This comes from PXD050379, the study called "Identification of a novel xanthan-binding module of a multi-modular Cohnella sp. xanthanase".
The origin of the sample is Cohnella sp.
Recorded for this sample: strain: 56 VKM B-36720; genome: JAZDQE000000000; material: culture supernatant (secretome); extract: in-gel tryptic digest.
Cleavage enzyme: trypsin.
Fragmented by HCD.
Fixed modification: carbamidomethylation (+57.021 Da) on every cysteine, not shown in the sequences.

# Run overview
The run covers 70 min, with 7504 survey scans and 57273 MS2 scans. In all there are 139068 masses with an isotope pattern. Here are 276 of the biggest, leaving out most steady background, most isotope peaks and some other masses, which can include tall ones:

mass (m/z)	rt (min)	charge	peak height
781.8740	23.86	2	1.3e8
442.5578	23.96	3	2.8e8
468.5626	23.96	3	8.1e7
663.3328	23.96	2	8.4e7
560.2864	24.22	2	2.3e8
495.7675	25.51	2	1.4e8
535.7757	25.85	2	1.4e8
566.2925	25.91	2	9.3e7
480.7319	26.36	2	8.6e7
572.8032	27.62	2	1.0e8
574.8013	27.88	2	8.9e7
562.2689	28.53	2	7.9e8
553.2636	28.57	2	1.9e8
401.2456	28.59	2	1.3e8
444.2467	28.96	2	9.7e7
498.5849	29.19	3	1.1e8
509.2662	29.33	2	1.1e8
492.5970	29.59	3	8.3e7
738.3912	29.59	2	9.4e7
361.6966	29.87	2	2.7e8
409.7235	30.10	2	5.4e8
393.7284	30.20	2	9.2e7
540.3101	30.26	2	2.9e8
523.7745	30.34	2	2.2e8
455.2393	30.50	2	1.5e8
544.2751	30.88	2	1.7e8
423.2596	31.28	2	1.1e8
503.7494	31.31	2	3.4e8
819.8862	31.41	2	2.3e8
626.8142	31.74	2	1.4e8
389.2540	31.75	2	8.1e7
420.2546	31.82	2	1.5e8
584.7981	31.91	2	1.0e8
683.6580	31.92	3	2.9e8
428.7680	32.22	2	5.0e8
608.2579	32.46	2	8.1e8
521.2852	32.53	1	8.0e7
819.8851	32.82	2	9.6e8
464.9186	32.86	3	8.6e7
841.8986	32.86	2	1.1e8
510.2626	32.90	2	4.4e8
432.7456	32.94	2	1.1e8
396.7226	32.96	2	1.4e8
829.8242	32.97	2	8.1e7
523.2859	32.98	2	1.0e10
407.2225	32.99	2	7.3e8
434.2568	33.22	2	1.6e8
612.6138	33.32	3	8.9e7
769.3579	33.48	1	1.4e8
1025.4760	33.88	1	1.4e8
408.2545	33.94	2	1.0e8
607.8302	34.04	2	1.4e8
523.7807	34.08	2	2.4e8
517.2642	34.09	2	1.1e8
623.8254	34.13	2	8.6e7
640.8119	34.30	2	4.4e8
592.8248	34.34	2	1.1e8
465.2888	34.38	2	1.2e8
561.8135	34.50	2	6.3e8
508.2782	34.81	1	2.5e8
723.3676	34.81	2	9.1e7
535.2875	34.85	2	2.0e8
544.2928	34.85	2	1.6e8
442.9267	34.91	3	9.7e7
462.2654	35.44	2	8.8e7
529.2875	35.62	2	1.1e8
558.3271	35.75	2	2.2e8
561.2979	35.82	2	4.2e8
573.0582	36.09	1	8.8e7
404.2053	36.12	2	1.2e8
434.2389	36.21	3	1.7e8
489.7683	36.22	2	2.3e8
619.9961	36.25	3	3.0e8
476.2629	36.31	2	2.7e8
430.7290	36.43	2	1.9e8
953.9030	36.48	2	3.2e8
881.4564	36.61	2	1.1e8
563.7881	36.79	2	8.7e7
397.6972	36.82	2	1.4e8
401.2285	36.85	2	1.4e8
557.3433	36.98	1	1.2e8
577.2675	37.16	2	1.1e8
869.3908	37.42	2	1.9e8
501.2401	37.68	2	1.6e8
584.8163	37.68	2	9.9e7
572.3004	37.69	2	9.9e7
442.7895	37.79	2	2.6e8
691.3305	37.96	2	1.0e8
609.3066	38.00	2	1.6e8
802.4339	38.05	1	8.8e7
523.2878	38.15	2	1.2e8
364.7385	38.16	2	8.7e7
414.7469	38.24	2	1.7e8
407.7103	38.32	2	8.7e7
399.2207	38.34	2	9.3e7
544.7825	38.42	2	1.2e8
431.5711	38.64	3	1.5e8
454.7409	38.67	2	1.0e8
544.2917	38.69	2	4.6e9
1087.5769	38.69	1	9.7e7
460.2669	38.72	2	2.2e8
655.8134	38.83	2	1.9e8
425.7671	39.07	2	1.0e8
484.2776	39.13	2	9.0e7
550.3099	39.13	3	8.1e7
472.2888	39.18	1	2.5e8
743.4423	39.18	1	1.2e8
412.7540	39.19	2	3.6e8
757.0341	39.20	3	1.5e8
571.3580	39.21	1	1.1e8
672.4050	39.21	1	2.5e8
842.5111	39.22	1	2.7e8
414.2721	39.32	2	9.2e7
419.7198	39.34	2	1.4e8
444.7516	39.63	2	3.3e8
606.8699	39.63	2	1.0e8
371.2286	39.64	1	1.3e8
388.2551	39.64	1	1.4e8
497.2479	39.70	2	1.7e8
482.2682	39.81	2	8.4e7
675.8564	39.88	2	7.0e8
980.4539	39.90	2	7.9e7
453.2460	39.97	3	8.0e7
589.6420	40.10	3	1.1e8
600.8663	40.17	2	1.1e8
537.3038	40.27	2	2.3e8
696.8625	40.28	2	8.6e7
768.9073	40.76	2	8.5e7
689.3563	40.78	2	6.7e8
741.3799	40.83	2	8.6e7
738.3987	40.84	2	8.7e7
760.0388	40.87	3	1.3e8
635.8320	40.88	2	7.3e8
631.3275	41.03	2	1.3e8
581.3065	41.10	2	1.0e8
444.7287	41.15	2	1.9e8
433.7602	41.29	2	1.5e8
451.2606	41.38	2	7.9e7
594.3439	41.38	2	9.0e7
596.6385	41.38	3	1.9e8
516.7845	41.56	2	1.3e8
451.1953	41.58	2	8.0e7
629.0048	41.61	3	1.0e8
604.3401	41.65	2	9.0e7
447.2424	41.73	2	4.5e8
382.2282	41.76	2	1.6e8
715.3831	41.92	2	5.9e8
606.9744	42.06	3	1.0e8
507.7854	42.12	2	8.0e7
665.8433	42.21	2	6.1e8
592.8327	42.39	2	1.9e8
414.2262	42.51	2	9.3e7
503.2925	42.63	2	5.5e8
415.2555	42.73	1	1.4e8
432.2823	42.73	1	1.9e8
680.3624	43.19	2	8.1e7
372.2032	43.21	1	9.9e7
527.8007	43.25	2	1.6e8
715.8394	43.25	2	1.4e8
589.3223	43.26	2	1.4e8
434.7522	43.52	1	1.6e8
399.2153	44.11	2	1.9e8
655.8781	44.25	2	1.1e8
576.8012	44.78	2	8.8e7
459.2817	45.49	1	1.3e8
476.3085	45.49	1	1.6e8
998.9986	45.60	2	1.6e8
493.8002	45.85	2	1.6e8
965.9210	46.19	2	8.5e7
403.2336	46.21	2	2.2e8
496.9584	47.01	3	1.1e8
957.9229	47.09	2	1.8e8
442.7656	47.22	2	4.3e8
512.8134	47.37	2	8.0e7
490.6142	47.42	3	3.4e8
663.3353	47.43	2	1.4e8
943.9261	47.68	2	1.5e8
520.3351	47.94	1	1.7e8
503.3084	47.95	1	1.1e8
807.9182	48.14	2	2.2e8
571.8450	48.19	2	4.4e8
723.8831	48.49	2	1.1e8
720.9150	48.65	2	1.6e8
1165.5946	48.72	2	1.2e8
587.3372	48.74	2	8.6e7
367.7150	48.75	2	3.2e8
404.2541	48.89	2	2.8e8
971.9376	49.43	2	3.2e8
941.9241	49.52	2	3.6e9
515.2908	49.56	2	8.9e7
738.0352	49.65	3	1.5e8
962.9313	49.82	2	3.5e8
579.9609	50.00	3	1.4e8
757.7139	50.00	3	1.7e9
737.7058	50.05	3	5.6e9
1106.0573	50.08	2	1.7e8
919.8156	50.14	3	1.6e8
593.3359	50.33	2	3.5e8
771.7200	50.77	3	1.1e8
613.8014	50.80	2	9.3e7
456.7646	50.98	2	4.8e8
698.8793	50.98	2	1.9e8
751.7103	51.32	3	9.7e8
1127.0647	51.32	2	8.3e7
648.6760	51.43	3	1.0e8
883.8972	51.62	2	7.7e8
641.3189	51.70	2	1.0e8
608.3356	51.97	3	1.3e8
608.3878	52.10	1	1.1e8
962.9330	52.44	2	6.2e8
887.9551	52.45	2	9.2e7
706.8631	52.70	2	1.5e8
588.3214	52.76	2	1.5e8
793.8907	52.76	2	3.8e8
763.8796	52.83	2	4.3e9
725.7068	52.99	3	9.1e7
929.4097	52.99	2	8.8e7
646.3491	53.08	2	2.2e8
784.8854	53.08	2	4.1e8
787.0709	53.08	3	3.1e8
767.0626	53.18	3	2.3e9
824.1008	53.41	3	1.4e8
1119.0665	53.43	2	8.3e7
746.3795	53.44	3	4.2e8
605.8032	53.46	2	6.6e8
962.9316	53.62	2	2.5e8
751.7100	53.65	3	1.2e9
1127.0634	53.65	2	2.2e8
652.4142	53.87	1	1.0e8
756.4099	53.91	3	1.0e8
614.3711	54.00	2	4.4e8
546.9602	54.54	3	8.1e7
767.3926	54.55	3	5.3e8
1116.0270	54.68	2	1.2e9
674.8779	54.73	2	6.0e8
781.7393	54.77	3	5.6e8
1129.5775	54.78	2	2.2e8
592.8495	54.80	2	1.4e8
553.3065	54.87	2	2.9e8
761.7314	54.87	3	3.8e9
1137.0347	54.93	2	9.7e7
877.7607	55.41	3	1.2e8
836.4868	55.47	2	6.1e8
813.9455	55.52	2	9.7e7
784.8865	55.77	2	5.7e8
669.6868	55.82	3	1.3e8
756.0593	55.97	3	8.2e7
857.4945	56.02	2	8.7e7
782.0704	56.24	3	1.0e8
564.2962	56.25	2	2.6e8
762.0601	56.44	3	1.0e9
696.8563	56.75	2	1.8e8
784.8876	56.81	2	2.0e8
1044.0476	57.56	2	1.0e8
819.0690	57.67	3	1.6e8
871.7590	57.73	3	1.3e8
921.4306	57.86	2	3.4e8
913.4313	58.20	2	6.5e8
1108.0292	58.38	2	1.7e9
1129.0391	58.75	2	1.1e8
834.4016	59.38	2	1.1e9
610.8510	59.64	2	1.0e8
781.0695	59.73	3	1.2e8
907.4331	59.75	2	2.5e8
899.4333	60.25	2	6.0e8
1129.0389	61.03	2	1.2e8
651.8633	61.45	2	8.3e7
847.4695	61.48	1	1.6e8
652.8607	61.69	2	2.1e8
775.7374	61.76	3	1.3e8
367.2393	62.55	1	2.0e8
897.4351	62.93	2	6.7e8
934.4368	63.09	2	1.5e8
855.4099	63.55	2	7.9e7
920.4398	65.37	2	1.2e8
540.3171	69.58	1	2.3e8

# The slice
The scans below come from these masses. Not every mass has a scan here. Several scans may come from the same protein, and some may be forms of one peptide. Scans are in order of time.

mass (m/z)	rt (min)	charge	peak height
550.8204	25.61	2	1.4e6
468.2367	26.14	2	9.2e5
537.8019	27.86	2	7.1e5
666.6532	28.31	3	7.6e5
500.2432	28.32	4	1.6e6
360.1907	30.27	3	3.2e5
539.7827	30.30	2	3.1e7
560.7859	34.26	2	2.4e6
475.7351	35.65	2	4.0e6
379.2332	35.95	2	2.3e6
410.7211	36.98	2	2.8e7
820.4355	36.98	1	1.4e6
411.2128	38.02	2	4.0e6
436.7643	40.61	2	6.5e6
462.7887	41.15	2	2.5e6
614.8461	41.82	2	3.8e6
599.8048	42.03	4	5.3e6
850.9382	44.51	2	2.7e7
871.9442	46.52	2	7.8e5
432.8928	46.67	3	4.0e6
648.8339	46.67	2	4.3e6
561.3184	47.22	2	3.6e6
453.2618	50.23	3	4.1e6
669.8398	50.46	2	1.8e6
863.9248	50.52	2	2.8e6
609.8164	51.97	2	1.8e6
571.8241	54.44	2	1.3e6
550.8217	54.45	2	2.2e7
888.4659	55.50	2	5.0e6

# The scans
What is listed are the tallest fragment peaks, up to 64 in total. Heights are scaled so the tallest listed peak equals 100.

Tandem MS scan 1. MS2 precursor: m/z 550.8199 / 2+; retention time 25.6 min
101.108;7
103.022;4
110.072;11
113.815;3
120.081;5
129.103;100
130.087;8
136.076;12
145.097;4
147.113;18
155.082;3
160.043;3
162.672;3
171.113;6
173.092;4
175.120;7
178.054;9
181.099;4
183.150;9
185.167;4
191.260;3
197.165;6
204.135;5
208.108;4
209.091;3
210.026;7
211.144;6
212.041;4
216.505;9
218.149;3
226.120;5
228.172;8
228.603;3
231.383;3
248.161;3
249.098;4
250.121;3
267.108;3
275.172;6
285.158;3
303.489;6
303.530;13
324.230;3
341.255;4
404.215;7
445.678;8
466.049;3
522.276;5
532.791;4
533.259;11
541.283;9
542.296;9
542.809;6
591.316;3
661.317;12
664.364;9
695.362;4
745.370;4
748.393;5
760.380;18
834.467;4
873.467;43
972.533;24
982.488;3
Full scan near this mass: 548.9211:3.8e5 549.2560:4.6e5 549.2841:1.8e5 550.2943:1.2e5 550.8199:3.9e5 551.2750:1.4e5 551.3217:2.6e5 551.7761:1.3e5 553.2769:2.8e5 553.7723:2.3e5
Peptide call: KVLVQEEAGK
Match confidence: 99%
Source protein: ATP-dependent protease ATPase subunit HslU (hslU, A0ABT6THL9, Cohnella hashimotonis)
Ions assigned: y1-18 (129.10), y8 (873.47), y9 (972.53), y1 (147.11), y7 (760.38), y6 (661.32), y5 (533.26), y1-17 (130.09), b2 (228.17), y4 (404.22), a1 (101.11), y3 (275.17), b2-17 (211.14), y2 (204.14), b3 (341.26), b3-17 (324.23)

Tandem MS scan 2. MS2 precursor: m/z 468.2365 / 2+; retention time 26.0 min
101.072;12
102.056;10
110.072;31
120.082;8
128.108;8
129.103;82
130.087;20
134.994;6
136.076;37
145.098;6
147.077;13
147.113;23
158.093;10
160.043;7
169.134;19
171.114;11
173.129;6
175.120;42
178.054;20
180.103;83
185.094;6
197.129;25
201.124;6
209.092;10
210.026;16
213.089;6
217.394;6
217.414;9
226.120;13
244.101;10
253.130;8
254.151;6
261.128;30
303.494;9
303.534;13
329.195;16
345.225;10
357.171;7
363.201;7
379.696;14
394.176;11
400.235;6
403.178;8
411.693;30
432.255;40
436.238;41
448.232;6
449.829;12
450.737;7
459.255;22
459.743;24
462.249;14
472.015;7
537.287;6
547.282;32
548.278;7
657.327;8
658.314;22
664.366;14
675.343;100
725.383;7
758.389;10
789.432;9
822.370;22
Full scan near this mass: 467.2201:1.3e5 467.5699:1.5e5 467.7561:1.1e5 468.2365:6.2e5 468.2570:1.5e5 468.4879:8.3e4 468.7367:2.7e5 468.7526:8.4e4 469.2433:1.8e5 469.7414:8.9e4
Peptide call: LM[+15.9949]QDSGLR
Match confidence: 99%
Source protein: Glutamine synthetase (glnA, A0ABT6TCY0, Cohnella hashimotonis)
Ions assigned: y6 (675.34), y1 (175.12), p-64(2+) (436.24), y4 (432.26), y5 (547.28), y7(2+) (411.69), b2 (261.13), b2-64 (197.13), y6-17 (658.31), y7 (822.37), y7-64(2+) (379.70), Q immonium (101.07), y3 (345.23), y1-17 (158.09), y6-18 (657.33), y7-17(2+) (403.18)

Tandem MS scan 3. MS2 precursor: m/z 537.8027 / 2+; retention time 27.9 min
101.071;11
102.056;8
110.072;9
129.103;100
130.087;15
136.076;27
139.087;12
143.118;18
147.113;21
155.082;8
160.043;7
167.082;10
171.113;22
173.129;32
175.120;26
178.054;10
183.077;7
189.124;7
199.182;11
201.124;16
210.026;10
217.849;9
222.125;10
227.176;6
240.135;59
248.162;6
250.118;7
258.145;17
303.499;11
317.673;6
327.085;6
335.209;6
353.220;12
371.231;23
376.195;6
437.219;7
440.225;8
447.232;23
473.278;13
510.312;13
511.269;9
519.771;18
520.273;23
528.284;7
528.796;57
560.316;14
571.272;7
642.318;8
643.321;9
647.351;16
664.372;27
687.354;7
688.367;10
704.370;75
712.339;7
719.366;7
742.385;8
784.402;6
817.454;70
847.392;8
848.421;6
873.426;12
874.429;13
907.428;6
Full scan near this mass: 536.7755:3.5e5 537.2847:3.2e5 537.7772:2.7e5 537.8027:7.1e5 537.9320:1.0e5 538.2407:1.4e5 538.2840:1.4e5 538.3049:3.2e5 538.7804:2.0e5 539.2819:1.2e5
Peptide call: EKLGSIASNR
Match confidence: 99%
Source protein: ATP-dependent protease ATPase subunit HslU (hslU, A0ABT6THL9, Cohnella hashimotonis)
Ions assigned: y7 (704.37), y8 (817.45), b2-18 (240.14), p-18(2+) (528.80), internal SI-28 (173.13), y1 (175.12), y4 (447.23), b3 (371.23), internal LG (171.11), internal LG-28 (143.12), b2 (258.15), y6 (647.35), internal SI (201.12), y5 (560.32), y9(2+) (473.28), b3-18 (353.22), a1 (102.06), y3 (376.20)

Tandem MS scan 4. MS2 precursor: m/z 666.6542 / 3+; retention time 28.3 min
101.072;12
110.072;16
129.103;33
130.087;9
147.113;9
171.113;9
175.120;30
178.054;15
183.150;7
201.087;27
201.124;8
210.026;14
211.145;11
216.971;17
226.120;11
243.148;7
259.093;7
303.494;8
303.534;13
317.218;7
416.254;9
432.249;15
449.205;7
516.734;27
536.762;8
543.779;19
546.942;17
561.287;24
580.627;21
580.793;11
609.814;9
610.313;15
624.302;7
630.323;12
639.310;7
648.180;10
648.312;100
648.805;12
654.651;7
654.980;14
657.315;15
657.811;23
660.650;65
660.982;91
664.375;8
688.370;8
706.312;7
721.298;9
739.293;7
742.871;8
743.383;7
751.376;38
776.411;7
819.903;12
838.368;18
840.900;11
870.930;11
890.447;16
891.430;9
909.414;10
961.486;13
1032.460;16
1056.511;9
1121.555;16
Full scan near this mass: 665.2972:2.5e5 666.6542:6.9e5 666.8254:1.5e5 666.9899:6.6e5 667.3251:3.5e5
Peptide call: EETHGNAVAQANKPNFDR
Match confidence: 99%
Source protein: 2,3-bisphosphoglycerate-independent phosphoglycerate mutase (gpmI, A0ABT6TPW0, Cohnella hashimotonis)
Ions assigned: y5 (648.31), p-17(3+) (660.98), p-18(3+) (660.65), y14(2+) (751.38), y1 (175.12), y16(3+) (580.63), b8 (838.37), y15(3+) (546.94), H immonium (110.07), y7 (890.45), y8 (961.49), Q immonium (101.07), y11(2+) (630.32), y15(2+) (819.90), y10(2+) (580.79), b9 (909.41), internal AV (171.11), b7-18 (721.30), y14-17(2+) (742.87), y9-17(2+) (536.76), b2 (259.09), y6 (776.41), b7 (739.29)

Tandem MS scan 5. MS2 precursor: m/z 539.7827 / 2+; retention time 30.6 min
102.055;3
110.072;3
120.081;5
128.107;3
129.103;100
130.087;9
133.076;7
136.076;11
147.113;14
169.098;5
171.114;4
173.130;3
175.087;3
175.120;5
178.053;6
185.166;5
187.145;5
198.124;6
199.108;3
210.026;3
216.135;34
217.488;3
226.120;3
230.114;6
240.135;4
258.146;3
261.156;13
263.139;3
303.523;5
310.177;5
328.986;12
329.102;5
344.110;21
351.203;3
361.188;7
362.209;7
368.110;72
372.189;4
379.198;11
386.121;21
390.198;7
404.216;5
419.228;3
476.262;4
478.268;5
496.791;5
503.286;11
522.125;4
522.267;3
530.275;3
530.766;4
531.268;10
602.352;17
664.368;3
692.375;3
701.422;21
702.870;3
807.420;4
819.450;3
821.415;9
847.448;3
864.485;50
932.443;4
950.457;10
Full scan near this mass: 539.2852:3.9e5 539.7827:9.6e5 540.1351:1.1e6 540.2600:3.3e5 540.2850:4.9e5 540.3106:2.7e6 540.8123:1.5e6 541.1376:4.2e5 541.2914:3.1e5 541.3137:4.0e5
Peptide call: KEEGGNLGFK
Match confidence: 90%
Source protein: a variant or close relative of Glutamine synthetase (glnA, A0ABT6TCY0, Cohnella hashimotonis)
Ions assigned: y1-18 (129.10), y1 (147.11), p-17(2+) (531.27), y9 (950.46), y8 (821.42), y1-17 (130.09), F immonium (120.08), b2-18 (240.14), p-18(2+) (530.77), b9 (932.44), y7 (692.38), y3 (351.20), E immonium (102.06), b2 (258.15)

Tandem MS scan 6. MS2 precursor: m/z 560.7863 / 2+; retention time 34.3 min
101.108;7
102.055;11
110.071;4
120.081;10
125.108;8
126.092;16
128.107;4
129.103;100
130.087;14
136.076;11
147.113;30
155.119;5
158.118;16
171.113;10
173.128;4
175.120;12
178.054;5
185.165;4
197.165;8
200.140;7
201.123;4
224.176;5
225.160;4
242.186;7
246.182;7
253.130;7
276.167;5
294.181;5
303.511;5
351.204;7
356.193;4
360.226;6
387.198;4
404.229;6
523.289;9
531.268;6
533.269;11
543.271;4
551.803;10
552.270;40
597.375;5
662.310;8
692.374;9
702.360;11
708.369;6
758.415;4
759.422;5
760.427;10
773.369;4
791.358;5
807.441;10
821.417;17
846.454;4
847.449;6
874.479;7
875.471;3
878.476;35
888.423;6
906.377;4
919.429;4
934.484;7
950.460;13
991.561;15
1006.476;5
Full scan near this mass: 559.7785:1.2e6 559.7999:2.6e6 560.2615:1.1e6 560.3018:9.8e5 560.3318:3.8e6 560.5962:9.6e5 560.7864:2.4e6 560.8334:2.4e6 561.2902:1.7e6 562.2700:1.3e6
Relative to scan 5, this peptide measures about 42.01 Da heavier. Shared peaks include scan 5's y1, y3, y7, y8 and y9.
Peptide call: [+42.0106]-KEEGGNLGFK
Match confidence: 90%
Source protein: a variant or close relative of Glutamine synthetase (glnA, A0ABT6TCY0, Cohnella hashimotonis)
Ions assigned: y1-18 (129.10), p-17(2+) (552.27), y1 (147.11), y8 (821.42), y1-17 (130.09), y9 (950.46), E immonium (102.06), F immonium (120.08), b1 (171.11), y7 (692.37), K immonium (101.11), y3 (351.20), y2 (294.18)

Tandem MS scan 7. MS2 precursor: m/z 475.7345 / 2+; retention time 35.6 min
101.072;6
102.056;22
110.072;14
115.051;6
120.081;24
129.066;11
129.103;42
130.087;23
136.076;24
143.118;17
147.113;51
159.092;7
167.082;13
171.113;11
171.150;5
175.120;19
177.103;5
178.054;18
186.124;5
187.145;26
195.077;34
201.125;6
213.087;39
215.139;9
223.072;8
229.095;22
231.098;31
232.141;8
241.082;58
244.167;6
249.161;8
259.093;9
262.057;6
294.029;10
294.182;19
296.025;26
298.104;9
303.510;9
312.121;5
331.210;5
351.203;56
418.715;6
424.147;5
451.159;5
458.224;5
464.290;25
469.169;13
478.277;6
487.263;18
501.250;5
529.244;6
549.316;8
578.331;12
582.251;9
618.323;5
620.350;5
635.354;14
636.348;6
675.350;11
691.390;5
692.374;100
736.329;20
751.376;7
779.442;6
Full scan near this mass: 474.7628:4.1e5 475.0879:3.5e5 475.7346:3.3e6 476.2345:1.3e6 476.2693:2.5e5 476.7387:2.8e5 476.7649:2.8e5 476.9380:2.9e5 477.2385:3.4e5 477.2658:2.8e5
Relative to scan 5, the neutral mass is about 128.10 Da lighter. Shared peaks include that scan's y1, y3 and y7.
Peptide call: EEGGNLGFK
Match confidence: 99%
Source protein: a variant or close relative of Glutamine synthetase (glnA, A0ABT6TCY0, Cohnella hashimotonis)
Ions assigned: y7 (692.37), b2-18 (241.08), y3 (351.20), y1 (147.11), y1-18 (129.10), a2 (231.10), y4 (464.29), F immonium (120.08), y1-17 (130.09), internal GGN (229.10), a1 (102.06), y2 (294.18), internal LG-28 (143.12), y6 (635.35), b5-18 (469.17), y5 (578.33), internal LG (171.11), y7-17 (675.35), b3-18 (298.10), b6-18 (582.25), b2 (259.09), internal GG (115.05), y6-17 (618.32)

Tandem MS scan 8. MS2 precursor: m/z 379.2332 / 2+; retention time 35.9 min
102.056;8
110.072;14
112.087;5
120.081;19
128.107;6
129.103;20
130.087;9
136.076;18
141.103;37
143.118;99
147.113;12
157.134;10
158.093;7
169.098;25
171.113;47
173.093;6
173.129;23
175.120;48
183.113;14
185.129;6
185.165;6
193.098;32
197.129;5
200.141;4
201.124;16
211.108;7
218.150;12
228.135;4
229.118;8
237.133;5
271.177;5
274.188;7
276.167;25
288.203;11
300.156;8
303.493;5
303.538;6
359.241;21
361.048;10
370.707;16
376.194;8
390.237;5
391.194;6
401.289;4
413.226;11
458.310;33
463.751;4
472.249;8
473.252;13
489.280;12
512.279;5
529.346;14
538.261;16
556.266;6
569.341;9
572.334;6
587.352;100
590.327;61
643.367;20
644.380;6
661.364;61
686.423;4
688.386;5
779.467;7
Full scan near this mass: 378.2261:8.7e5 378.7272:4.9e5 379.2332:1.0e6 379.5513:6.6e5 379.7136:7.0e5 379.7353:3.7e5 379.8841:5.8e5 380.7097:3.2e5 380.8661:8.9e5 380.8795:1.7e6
Peptide call: [+42.0106]-SVAVALR
Match confidence: 45%
Other contenders: AVEAVIR, probability 40%
Source protein: ATP-dependent protease ATPase subunit HslU (hslU, A0ABT6THL9, Cohnella hashimotonis), if the peptide is right
Ions assigned (first sequence): y1 (175.12), y4 (458.31), y3 (359.24), a2 (201.12), y5 (529.35), y2 (288.20), a1 (102.06), b2 (229.12), b3 (300.16), y1-17 (158.09), b2-18 (211.11), R-17 immonium (112.09), y2-17 (271.18)

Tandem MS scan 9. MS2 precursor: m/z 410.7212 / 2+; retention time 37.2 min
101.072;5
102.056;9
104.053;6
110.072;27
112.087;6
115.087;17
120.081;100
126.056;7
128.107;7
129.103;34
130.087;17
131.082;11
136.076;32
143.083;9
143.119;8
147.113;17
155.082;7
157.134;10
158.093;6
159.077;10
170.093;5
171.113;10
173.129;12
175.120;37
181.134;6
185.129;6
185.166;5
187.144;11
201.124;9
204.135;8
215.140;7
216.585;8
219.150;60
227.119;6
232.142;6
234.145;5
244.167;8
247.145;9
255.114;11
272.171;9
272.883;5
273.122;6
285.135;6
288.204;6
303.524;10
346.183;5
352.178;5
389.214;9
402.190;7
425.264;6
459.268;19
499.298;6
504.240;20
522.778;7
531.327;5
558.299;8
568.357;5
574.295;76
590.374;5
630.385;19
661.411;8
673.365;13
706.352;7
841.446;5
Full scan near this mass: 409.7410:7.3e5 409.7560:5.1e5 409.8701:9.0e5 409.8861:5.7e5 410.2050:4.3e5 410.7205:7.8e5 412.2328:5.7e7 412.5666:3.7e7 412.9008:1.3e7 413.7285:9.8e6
Peptide call: FVDLNGR
Match confidence: 99%
Source protein: Glutamine synthetase (glnA, A0ABT6TCY0, Cohnella hashimotonis)
Ions assigned: F immonium (120.08), y5 (574.30), a2 (219.15), y1 (175.12), y4 (459.27), y6 (673.37), b2 (247.15), y1-17 (158.09), y2 (232.14), R-17 immonium (112.09), y3 (346.18)

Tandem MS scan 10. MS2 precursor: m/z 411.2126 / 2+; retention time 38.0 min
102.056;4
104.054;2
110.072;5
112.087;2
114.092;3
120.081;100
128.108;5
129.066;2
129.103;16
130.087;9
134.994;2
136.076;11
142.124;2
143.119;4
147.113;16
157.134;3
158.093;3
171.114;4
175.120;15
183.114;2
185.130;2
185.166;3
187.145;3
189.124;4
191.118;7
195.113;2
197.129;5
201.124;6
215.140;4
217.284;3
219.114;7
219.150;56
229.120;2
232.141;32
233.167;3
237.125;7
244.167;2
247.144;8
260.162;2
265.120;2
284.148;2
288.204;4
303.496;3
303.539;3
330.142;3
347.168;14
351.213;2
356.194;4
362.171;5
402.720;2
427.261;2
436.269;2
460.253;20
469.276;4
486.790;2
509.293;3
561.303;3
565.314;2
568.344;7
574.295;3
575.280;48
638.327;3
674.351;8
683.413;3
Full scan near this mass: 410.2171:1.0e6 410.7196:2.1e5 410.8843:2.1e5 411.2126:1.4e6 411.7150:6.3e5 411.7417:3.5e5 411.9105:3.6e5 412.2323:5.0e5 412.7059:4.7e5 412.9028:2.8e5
Compared with scan 9, the neutral mass is about 0.98 Da heavier. Shared peaks include scan 9's b2, y1 and y2. Moved by the same mass: that scan's y3 to 347.17, y4 to 460.25, y5 to 575.28, y6 to 674.35.
Peptide call: FVDLN[+0.9840]GR
Match confidence: 99%
Source protein: Glutamine synthetase (glnA, A0ABT6TCY0, Cohnella hashimotonis)
Ions assigned: F immonium (120.08), a2 (219.15), y5 (575.28), y2 (232.14), y4 (460.25), y1 (175.12), y3 (347.17), y6 (674.35), b2 (247.14), internal DL-28 (201.12), b3 (362.17), y3-17 (330.14), y1-17 (158.09), internal DL (229.12), R-17 immonium (112.09)

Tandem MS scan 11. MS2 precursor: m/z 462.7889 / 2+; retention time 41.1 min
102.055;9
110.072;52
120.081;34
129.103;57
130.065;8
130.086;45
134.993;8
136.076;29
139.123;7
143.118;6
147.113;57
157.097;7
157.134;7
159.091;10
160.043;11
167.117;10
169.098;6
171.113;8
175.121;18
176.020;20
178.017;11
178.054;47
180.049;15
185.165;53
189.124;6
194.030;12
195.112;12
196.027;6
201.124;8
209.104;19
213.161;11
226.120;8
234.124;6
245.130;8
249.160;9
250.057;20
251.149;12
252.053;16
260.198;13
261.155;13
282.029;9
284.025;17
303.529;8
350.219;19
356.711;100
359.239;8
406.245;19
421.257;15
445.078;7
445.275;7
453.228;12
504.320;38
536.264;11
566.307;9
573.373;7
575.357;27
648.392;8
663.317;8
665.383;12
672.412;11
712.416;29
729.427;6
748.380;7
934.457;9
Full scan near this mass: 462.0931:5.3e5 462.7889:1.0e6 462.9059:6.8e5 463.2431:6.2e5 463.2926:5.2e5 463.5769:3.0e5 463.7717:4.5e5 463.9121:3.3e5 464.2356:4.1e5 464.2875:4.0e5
Peptide call: LVHAPFIK
Match confidence: 99%
Source protein: ATP-dependent protease ATPase subunit HslU (hslU, A0ABT6THL9, Cohnella hashimotonis)
Ions assigned: y6(2+) (356.71), y1 (147.11), y1-18 (129.10), a2 (185.17), H immonium (110.07), y1-17 (130.09), y4 (504.32), F immonium (120.08), y6 (712.42), y5 (575.36), internal HA (209.10), y7(2+) (406.25), b3 (350.22), b4 (421.26), y2 (260.20), b6 (665.38), internal HAPF (453.23), b2 (213.16), internal PF (245.13), internal AP (169.10)

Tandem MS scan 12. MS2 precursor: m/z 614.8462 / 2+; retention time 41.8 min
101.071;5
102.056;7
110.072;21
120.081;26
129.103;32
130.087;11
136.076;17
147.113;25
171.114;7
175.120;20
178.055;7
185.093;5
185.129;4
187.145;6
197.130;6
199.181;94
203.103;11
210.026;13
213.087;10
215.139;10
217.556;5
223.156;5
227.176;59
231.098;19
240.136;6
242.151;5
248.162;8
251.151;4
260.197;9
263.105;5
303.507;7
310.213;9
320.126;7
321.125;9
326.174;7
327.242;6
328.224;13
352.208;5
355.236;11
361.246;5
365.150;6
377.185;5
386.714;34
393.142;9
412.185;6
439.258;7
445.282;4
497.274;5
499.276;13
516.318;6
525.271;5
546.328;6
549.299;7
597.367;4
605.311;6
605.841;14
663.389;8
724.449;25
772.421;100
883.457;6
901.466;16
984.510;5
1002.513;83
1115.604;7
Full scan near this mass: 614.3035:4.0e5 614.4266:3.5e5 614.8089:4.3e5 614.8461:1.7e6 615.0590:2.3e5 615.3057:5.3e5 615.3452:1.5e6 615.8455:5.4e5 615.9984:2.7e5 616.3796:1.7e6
Peptide call: ILTEPENALTK
Match confidence: 99%
Source protein: ATP-dependent protease ATPase subunit HslU (hslU, A0ABT6THL9, Cohnella hashimotonis)
Ions assigned: y7 (772.42), a2 (199.18), y9 (1002.51), b2 (227.18), y7(2+) (386.71), y1-18 (129.10), y1 (147.11), internal TE (231.10), y8 (901.47), p-18(2+) (605.84), b3 (328.22), internal TE-28 (203.10), y1-17 (130.09), internal LT (215.14), internal TE-18 (213.09), b3-18 (310.21), y2 (248.16), b4-18 (439.26), y10 (1115.60), E immonium (102.06), y10-18(2+) (549.30), internal LT-18 (197.13), internal PENA (412.19), y8-18 (883.46), y5 (546.33), internal LT-28 (187.15), internal PENAL (525.27), y9-18 (984.51), y3 (361.25), internal AL (185.13)

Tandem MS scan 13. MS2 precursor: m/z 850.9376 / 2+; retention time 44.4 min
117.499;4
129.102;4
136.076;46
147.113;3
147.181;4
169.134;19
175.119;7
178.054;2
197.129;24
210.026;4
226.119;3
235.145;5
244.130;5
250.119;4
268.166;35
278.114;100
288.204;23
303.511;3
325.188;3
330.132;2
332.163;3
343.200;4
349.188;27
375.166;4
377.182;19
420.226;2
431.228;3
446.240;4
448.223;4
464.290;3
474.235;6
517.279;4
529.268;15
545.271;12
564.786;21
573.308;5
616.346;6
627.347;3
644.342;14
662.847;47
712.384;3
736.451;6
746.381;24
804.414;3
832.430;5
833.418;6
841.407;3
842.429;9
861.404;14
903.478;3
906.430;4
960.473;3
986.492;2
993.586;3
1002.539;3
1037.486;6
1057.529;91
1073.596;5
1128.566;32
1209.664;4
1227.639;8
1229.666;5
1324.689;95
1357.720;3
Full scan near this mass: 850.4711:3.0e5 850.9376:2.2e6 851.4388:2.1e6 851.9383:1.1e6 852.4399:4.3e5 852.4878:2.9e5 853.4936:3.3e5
Peptide call: GGYVPVAPVDSQQDIR
Match confidence: 99%
Source protein: Glutamine synthetase (glnA, A0ABT6TCY0, Cohnella hashimotonis)
Ions assigned: b3 (278.11), y12 (1324.69), y9 (1057.53), y12(2+) (662.85), Y immonium (136.08), internal PVA (268.17), y10 (1128.57), a4 (349.19), internal VP (197.13), y6 (746.38), y2 (288.20), y10(2+) (564.79), internal VP-28 (169.13), b4 (377.18), y9(2+) (529.27), b7 (644.34), y7 (861.40), p-17(2+) (842.43), y11 (1227.64), y1 (175.12), b5 (474.24), a7 (616.35), b6 (573.31), a5 (446.24), a3 (250.12), y13(2+) (712.38), internal PVAPV (464.29), y8 (960.47)

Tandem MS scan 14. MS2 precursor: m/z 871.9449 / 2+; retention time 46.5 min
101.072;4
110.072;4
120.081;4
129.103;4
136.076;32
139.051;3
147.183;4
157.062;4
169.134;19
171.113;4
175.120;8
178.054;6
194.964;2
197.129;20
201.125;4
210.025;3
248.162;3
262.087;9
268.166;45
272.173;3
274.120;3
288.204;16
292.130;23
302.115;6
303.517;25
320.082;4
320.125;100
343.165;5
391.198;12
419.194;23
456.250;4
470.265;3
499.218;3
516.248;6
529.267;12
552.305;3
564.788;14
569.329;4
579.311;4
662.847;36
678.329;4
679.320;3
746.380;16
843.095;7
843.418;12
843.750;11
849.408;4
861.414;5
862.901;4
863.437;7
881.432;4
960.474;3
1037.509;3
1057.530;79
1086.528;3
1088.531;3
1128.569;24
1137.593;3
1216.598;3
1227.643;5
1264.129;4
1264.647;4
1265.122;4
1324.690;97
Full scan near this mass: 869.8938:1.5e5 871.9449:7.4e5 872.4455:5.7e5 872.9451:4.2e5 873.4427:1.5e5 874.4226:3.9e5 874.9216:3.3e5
Compared with scan 13, this peptide measures about 42.01 Da heavier. Shared peaks include that scan's y8, y9, y9(2+), y10, y10(2+), y11, y12 and y12(2+). Moved by the same mass: scan 13's b3 to 320.13, b4 to 419.19, b5 to 516.25.
Peptide call: [+42.0106]-GGYVPVAPVDSQQDIR
Match confidence: 85%
Source protein: Glutamine synthetase (glnA, A0ABT6TCY0, Cohnella hashimotonis)
Ions assigned: b3 (320.13), y12 (1324.69), y9 (1057.53), internal PVA (268.17), y12(2+) (662.85), Y immonium (136.08), y10 (1128.57), b4 (419.19), a3 (292.13), internal VP (197.13), internal VP-28 (169.13), y2 (288.20), y6 (746.38), y10(2+) (564.79), y9(2+) (529.27), a4 (391.20), y1 (175.12), p-17(2+) (863.44), b5 (516.25), b3-18 (302.12), y11 (1227.64), y7 (861.41), internal PVAPVD (579.31), b2 (157.06), internal VA (171.11), Q immonium (101.07), y8 (960.47), b2-18 (139.05)

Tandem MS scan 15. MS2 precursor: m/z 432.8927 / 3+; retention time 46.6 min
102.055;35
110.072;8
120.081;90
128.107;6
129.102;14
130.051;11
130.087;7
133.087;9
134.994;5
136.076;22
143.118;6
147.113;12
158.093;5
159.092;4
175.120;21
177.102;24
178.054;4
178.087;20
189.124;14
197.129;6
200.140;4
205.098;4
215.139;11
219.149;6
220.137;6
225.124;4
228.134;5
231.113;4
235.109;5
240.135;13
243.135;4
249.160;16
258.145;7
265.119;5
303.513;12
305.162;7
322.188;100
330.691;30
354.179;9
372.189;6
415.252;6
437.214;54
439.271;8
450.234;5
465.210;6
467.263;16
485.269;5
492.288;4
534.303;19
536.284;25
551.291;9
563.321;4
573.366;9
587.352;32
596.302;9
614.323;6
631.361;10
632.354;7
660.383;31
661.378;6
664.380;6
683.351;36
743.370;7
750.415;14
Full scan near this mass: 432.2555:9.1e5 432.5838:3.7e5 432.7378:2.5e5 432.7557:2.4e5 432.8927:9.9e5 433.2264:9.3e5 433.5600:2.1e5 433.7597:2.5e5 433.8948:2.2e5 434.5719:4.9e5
Peptide call: EKNIEFVDFR
Match confidence: 99%
Source protein: Glutamine synthetase (glnA, A0ABT6TCY0, Cohnella hashimotonis)
Ions assigned: y2 (322.19), F immonium (120.08), y3 (437.21), y5 (683.35), a1 (102.06), y4 (536.28), y1 (175.12), b3-17(2+) (178.09), b4-18 (467.26), b2-18 (240.14), internal IE-28 (215.14), b3-18 (354.18), b5-18 (596.30), b6-18 (743.37), b2 (258.15), y2-17 (305.16), b3 (372.19), b5 (614.32), internal NI (228.13), y1-17 (158.09), b4 (485.27), internal NI-28 (200.14), internal IE (243.14), internal IE-18 (225.12)

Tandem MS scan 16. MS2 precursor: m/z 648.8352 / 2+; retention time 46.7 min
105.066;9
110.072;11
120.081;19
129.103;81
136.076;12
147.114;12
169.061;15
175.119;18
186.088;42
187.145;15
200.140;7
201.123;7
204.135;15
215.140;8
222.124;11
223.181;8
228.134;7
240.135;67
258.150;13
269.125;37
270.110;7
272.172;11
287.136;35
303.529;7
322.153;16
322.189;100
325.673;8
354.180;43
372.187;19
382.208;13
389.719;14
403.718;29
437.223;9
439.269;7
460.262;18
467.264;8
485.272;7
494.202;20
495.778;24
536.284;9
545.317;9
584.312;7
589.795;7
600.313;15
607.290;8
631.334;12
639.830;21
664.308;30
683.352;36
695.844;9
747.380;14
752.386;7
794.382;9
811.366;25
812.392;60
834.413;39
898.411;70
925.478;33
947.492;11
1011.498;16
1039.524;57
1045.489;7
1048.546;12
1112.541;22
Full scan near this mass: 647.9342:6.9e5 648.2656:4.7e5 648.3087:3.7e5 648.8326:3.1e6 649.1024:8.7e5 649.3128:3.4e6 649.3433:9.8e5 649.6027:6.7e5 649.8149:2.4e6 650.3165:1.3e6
Same neutral mass as scan 15, in a different charge state and at about the same time. Shared peaks include that scan's b3, b4, y1, y2, y4 and y5.
Peptide call: EKNIEFVDFR
Match confidence: 99%
Source protein: Glutamine synthetase (glnA, A0ABT6TCY0, Cohnella hashimotonis)
Ions assigned: y2 (322.19), b2-18 (240.14), y6 (812.39), y8 (1039.52), b3-18 (354.18), y5 (683.35), y7 (925.48), p-18(2+) (639.83), b3 (372.19), F immonium (120.08), y1 (175.12), y4 (536.28), y6-18 (794.38), b4-18 (467.26), y9(2+) (584.31), b4 (485.27)

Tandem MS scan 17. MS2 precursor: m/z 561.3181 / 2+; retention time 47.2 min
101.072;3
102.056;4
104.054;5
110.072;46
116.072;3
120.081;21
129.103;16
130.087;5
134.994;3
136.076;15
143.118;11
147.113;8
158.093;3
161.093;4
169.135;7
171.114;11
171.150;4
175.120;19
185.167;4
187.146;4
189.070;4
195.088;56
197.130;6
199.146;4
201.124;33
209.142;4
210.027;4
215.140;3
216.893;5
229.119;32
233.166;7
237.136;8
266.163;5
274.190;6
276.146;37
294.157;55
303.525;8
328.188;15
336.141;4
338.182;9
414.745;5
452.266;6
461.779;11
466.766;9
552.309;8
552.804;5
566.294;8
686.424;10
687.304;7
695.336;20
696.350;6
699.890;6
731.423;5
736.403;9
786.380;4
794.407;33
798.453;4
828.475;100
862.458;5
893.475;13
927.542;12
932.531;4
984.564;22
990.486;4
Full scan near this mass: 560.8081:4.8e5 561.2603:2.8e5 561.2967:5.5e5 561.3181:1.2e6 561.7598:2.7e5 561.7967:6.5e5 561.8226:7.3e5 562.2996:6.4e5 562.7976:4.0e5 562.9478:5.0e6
Peptide call: HGVPWTVLGR
Match confidence: 99%
Source protein: UDP-N-acetylenolpyruvoylglucosamine reductase (murB, A0ABT6TL69, Cohnella hashimotonis)
Ions assigned: y7 (828.48), b2 (195.09), b3 (294.16), H immonium (110.07), b3-18 (276.15), internal TV (201.12), y9 (984.56), y1 (175.12), y8 (927.54), internal LG (171.11), internal LG-28 (143.12), p-18(2+) (552.31), internal VP-28 (169.14), internal VP (197.13), y7(2+) (414.75), p-17(2+) (552.80), a3 (266.16), y6 (731.42), y1-17 (158.09)

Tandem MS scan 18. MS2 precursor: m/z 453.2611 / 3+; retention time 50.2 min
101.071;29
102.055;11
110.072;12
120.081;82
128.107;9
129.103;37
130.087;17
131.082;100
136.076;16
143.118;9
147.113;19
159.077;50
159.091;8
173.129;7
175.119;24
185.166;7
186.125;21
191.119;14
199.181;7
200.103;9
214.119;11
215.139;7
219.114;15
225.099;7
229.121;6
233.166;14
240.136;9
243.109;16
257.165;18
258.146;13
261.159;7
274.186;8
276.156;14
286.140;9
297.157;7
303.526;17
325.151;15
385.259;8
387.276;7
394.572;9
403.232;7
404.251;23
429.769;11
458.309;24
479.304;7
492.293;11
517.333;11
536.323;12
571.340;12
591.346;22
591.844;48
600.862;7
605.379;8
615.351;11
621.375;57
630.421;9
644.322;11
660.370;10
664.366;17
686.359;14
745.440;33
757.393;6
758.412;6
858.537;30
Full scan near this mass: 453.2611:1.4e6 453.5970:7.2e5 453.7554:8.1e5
Peptide call: SAQNVLDLIKEK
Match confidence: 99%
Source protein: Glutamine synthetase (glnA, A0ABT6TCY0, Cohnella hashimotonis)
Ions assigned: a2 (131.08), b2 (159.08), y10-17(2+) (591.84), y1-18 (129.10), y6 (745.44), y7 (858.54), Q immonium (101.07), y3 (404.25), y10-18(2+) (591.35), y1 (147.11), y1-17 (130.09), y2 (276.16), y2-18 (258.15), y9(2+) (536.32), y4 (517.33), y7(2+) (429.77), E immonium (102.06), y5 (630.42), y8(2+) (479.30)

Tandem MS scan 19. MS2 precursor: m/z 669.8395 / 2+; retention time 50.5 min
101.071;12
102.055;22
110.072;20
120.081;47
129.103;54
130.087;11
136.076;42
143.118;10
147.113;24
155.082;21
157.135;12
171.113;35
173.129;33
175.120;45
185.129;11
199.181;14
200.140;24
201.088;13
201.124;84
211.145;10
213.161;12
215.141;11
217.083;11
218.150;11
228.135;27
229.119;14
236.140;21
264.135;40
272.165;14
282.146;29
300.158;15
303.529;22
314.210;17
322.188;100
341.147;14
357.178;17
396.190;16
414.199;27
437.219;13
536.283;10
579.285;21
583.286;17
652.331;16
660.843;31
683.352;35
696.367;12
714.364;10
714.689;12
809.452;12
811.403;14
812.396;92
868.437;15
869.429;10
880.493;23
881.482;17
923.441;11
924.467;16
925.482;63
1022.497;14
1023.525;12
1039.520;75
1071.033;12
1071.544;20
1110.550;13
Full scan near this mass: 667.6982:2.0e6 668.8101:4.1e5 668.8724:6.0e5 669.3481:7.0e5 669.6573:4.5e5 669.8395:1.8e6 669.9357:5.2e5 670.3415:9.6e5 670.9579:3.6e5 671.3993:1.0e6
Relative to scan 15, the neutral mass is about 42.01 Da heavier. Shared peaks include scan 15's y1, y2, y3, y4 and y5. Shifted by that mass: that scan's b2 to 300.16, b3 to 414.20.
Peptide call: [+42.0106]-EKNIEFVDFR
Match confidence: 85%
Source protein: Glutamine synthetase (glnA, A0ABT6TCY0, Cohnella hashimotonis)
Ions assigned: y2 (322.19), y6 (812.40), y8 (1039.52), y7 (925.48), F immonium (120.08), y1 (175.12), y5 (683.35), b2-18 (282.15), b3 (414.20), internal NI (228.14), internal NI-28 (200.14), E immonium (102.06), internal NIE (357.18), b3-18 (396.19), b2 (300.16), y8-17 (1022.50), a2 (272.17), y3 (437.22), y4 (536.28)

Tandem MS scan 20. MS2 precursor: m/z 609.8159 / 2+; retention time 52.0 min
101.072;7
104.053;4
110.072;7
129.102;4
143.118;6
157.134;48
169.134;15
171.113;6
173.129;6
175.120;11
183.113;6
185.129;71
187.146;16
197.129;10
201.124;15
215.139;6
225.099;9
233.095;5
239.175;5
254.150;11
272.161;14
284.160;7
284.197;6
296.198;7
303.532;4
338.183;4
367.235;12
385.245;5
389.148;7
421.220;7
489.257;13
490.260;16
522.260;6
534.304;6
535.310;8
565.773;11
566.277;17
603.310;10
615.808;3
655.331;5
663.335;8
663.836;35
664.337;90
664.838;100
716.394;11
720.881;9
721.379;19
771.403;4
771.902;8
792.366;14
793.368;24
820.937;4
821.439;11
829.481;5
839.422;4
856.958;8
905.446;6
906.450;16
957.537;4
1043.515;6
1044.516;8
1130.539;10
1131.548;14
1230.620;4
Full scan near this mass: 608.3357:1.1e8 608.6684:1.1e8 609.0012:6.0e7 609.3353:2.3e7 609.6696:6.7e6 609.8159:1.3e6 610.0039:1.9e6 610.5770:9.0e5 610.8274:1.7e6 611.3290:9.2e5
Peptide call: MEQLIADLER at M+1
Match confidence: 65%
Source protein: UDP-N-acetylenolpyruvoylglucosamine reductase (murB, A0ABT6TL69, Cohnella hashimotonis), if the peptide is right
Ions assigned: y1 (175.12), y6 (716.39), y5 (603.31), b9 isotope (1044.52), Q immonium (101.07), b3 (389.15), b9 (1043.52), y7 (829.48), a2 (233.10), M immonium (104.05), y8 (957.54)

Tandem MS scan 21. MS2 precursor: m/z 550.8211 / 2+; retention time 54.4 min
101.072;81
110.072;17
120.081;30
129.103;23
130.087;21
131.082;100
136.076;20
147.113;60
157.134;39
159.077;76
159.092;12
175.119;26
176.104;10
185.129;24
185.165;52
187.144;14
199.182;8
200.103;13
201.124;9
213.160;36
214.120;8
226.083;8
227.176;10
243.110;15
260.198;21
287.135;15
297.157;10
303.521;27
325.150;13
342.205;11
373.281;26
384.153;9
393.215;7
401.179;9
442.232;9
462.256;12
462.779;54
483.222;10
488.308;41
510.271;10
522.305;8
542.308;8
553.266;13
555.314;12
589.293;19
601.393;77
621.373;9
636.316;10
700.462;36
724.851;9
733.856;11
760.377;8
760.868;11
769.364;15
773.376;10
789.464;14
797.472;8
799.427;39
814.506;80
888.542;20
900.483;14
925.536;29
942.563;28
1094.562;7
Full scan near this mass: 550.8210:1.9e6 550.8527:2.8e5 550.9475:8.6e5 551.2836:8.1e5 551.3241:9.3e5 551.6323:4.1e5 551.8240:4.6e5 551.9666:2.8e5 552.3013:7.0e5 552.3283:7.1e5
Compared with scan 18, this peptide measures about 257.13 Da lighter. Recurring here: scan 18's b2 and y1. Moved by the same mass: that scan's y4 to 260.20 (y2 here), y5 to 373.28 (y3 here), y6 to 488.31 (y4 here), y7 to 601.39 (y5 here).
Peptide call: SAQNVLDLIK
Match confidence: 99%
Source protein: Glutamine synthetase (glnA, A0ABT6TCY0, Cohnella hashimotonis)
Ions assigned: a2 (131.08), Q immonium (101.07), y7 (814.51), y5 (601.39), b2 (159.08), y1 (147.11), y8-18(2+) (462.78), internal VL-28 (185.17), y4 (488.31), internal VL (213.16), y6 (700.46), y8-17 (925.54), y8 (942.56), y3 (373.28), y1-18 (129.10), y2 (260.20), y1-17 (130.09), b3 (287.14), internal QN (243.11), internal AQ (200.10), internal LDL (342.21), internal LI (227.18), b5-17 (483.22), b4 (401.18), b4-17 (384.15), internal NVLD (442.23), internal NV (214.12), p-17(2+) (542.31), internal LI-28 (199.18), y7-17 (797.47)

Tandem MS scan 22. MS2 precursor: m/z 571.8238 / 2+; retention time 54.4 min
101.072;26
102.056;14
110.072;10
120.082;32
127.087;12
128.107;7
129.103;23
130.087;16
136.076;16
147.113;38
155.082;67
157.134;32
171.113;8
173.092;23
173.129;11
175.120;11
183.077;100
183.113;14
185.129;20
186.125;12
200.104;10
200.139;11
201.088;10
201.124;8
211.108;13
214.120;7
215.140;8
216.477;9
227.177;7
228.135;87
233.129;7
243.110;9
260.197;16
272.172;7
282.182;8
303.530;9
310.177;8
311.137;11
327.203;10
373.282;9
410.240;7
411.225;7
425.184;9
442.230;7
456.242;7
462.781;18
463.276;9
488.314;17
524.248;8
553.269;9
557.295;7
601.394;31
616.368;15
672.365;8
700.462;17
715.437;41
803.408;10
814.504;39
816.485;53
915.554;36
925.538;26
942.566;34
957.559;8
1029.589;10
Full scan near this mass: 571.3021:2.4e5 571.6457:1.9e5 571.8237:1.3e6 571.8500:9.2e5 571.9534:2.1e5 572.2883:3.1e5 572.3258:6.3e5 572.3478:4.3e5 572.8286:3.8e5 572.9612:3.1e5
Against scan 21, this peptide measures about 42.01 Da heavier. The peaks in common include that scan's y1, y2, y3, y4, y5, y6, y7 and y8. Shifted by that mass: scan 21's b2 to 201.09.
Peptide call: [+42.0106]-SAQNVLDLIK
Match confidence: 99%
Source protein: Glutamine synthetase (glnA, A0ABT6TCY0, Cohnella hashimotonis)
Ions assigned: b2-18 (183.08), y7 (814.50), y1 (147.11), y8 (942.57), y5 (601.39), Q immonium (101.07), y8-17 (925.54), y1-18 (129.10), a2 (173.09), y8-18(2+) (462.78), y4 (488.31), y6 (700.46), y2 (260.20), y1-17 (130.09), a1 (102.06), b3-18 (311.14), b2 (201.09), b4-18 (425.18), y3 (373.28), y8-17(2+) (463.28), b5-18 (524.25), internal NVLD (442.23)
Probably mixed in: LNVTVEQVIK/2 at m/z 571.84, with b2 (228.14), b3 (327.20), y5 (616.37), y6 (715.44), y7 (816.49), y8 (915.55), y9 (1029.59)

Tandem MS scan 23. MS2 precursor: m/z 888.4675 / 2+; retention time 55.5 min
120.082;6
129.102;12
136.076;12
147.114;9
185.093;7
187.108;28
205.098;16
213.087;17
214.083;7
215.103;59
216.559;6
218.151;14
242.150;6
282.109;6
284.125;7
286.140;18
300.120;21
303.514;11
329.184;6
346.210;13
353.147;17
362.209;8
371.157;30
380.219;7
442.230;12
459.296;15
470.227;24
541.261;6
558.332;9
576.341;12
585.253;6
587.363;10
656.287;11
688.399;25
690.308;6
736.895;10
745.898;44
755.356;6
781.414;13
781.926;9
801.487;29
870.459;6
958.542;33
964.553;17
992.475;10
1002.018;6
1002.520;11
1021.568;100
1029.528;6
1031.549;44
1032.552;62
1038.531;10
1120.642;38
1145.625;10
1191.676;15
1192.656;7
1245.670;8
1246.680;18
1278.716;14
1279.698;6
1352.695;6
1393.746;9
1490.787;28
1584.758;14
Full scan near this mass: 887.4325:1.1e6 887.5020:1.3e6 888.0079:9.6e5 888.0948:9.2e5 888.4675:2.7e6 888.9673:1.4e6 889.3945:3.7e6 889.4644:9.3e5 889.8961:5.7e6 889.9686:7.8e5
Peptide call: DVAPDSAVGYLTQLQAK
Match confidence: 99%
Source protein: 2,3-bisphosphoglycerate-independent phosphoglycerate mutase (gpmI, A0ABT6TPW0, Cohnella hashimotonis)
Ions assigned: y9 (1021.57), b2 (215.10), y14(2+) (745.90), y10 (1120.64), internal APDS (371.16), y7 (801.49), y14 (1490.79), a2 (187.11), y6 (688.40), internal PDSAV (470.23), internal PDS (300.12), b3 (286.14), y8 (964.55), internal PD (213.09), y4 (459.30), y11 (1191.68), y2 (218.15), y12 (1278.72), y3 (346.21), y15(2+) (781.41), y1-18 (129.10), Y immonium (136.08), b7 (656.29), y5 (587.36), y14-18(2+) (736.90), y1 (147.11), y13 (1393.75), internal PD-28 (185.09), internal APD (284.13), internal PDS-18 (282.11), y3-17 (329.18), b8 (755.36), internal QL (242.15), b6 (585.25)

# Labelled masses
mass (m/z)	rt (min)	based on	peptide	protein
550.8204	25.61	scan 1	KVLVQEEAGK	hslU
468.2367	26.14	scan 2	LM[+15.9949]QDSGLR	glnA
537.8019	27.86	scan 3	EKLGSIASNR	hslU
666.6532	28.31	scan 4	EETHGNAVAQANKPNFDR	gpmI
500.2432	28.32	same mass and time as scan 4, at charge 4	EETHGNAVAQANKPNFDR	gpmI
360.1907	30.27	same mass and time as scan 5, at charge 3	KEEGGNLGFK	a variant or close relative of glnA
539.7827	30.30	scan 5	KEEGGNLGFK	a variant or close relative of glnA
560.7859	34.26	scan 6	[+42.0106]-KEEGGNLGFK	a variant or close relative of glnA
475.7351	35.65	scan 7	EEGGNLGFK	a variant or close relative of glnA
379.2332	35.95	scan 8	[+42.0106]-SVAVALR (only a guess)	hslU, if the peptide is right
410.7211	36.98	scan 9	FVDLNGR	glnA
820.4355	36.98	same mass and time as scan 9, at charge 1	FVDLNGR	glnA
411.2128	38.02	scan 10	FVDLN[+0.9840]GR	glnA
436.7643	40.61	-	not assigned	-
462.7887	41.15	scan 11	LVHAPFIK	hslU
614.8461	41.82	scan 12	ILTEPENALTK	hslU
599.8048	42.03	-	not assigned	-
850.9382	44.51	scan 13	GGYVPVAPVDSQQDIR	glnA
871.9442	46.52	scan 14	[+42.0106]-GGYVPVAPVDSQQDIR	glnA
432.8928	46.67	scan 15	EKNIEFVDFR	glnA
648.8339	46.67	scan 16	EKNIEFVDFR	glnA
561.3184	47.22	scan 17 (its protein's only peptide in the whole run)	HGVPWTVLGR	murB (rests on one peptide)
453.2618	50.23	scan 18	SAQNVLDLIKEK	glnA
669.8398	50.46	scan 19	[+42.0106]-EKNIEFVDFR	glnA
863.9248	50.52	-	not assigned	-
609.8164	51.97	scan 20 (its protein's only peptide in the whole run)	MEQLIADLER at M+1 (uncertain)	murB, if the peptide is right (rests on one peptide)
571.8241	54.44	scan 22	[+42.0106]-SAQNVLDLIK	glnA
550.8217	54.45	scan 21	SAQNVLDLIK	glnA
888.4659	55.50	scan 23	DVAPDSAVGYLTQLQAK	gpmI

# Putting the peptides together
- Scans 1, 3, 11 and 12: 4 peptides of ATP-dependent protease ATPase subunit HslU (hslU, A0ABT6THL9, Cohnella hashimotonis). These scans cover residues 74-81, 244-253, 364-374 and 448-457 of its 464 residues. Scan 8 may belong here too.
- Scans 2, 5, 6, 7, 9, 10, 13, 14, 15, 16, 18, 19, 21 and 22: 8 peptides of Glutamine synthetase (glnA, A0ABT6TCY0, Cohnella hashimotonis) or of its close relatives.
- Scans 4 and 23: 2 peptides of 2,3-bisphosphoglycerate-independent phosphoglycerate mutase (gpmI, A0ABT6TPW0, Cohnella hashimotonis). These scans cover residues 19-36 and 155-171 of its 515 residues.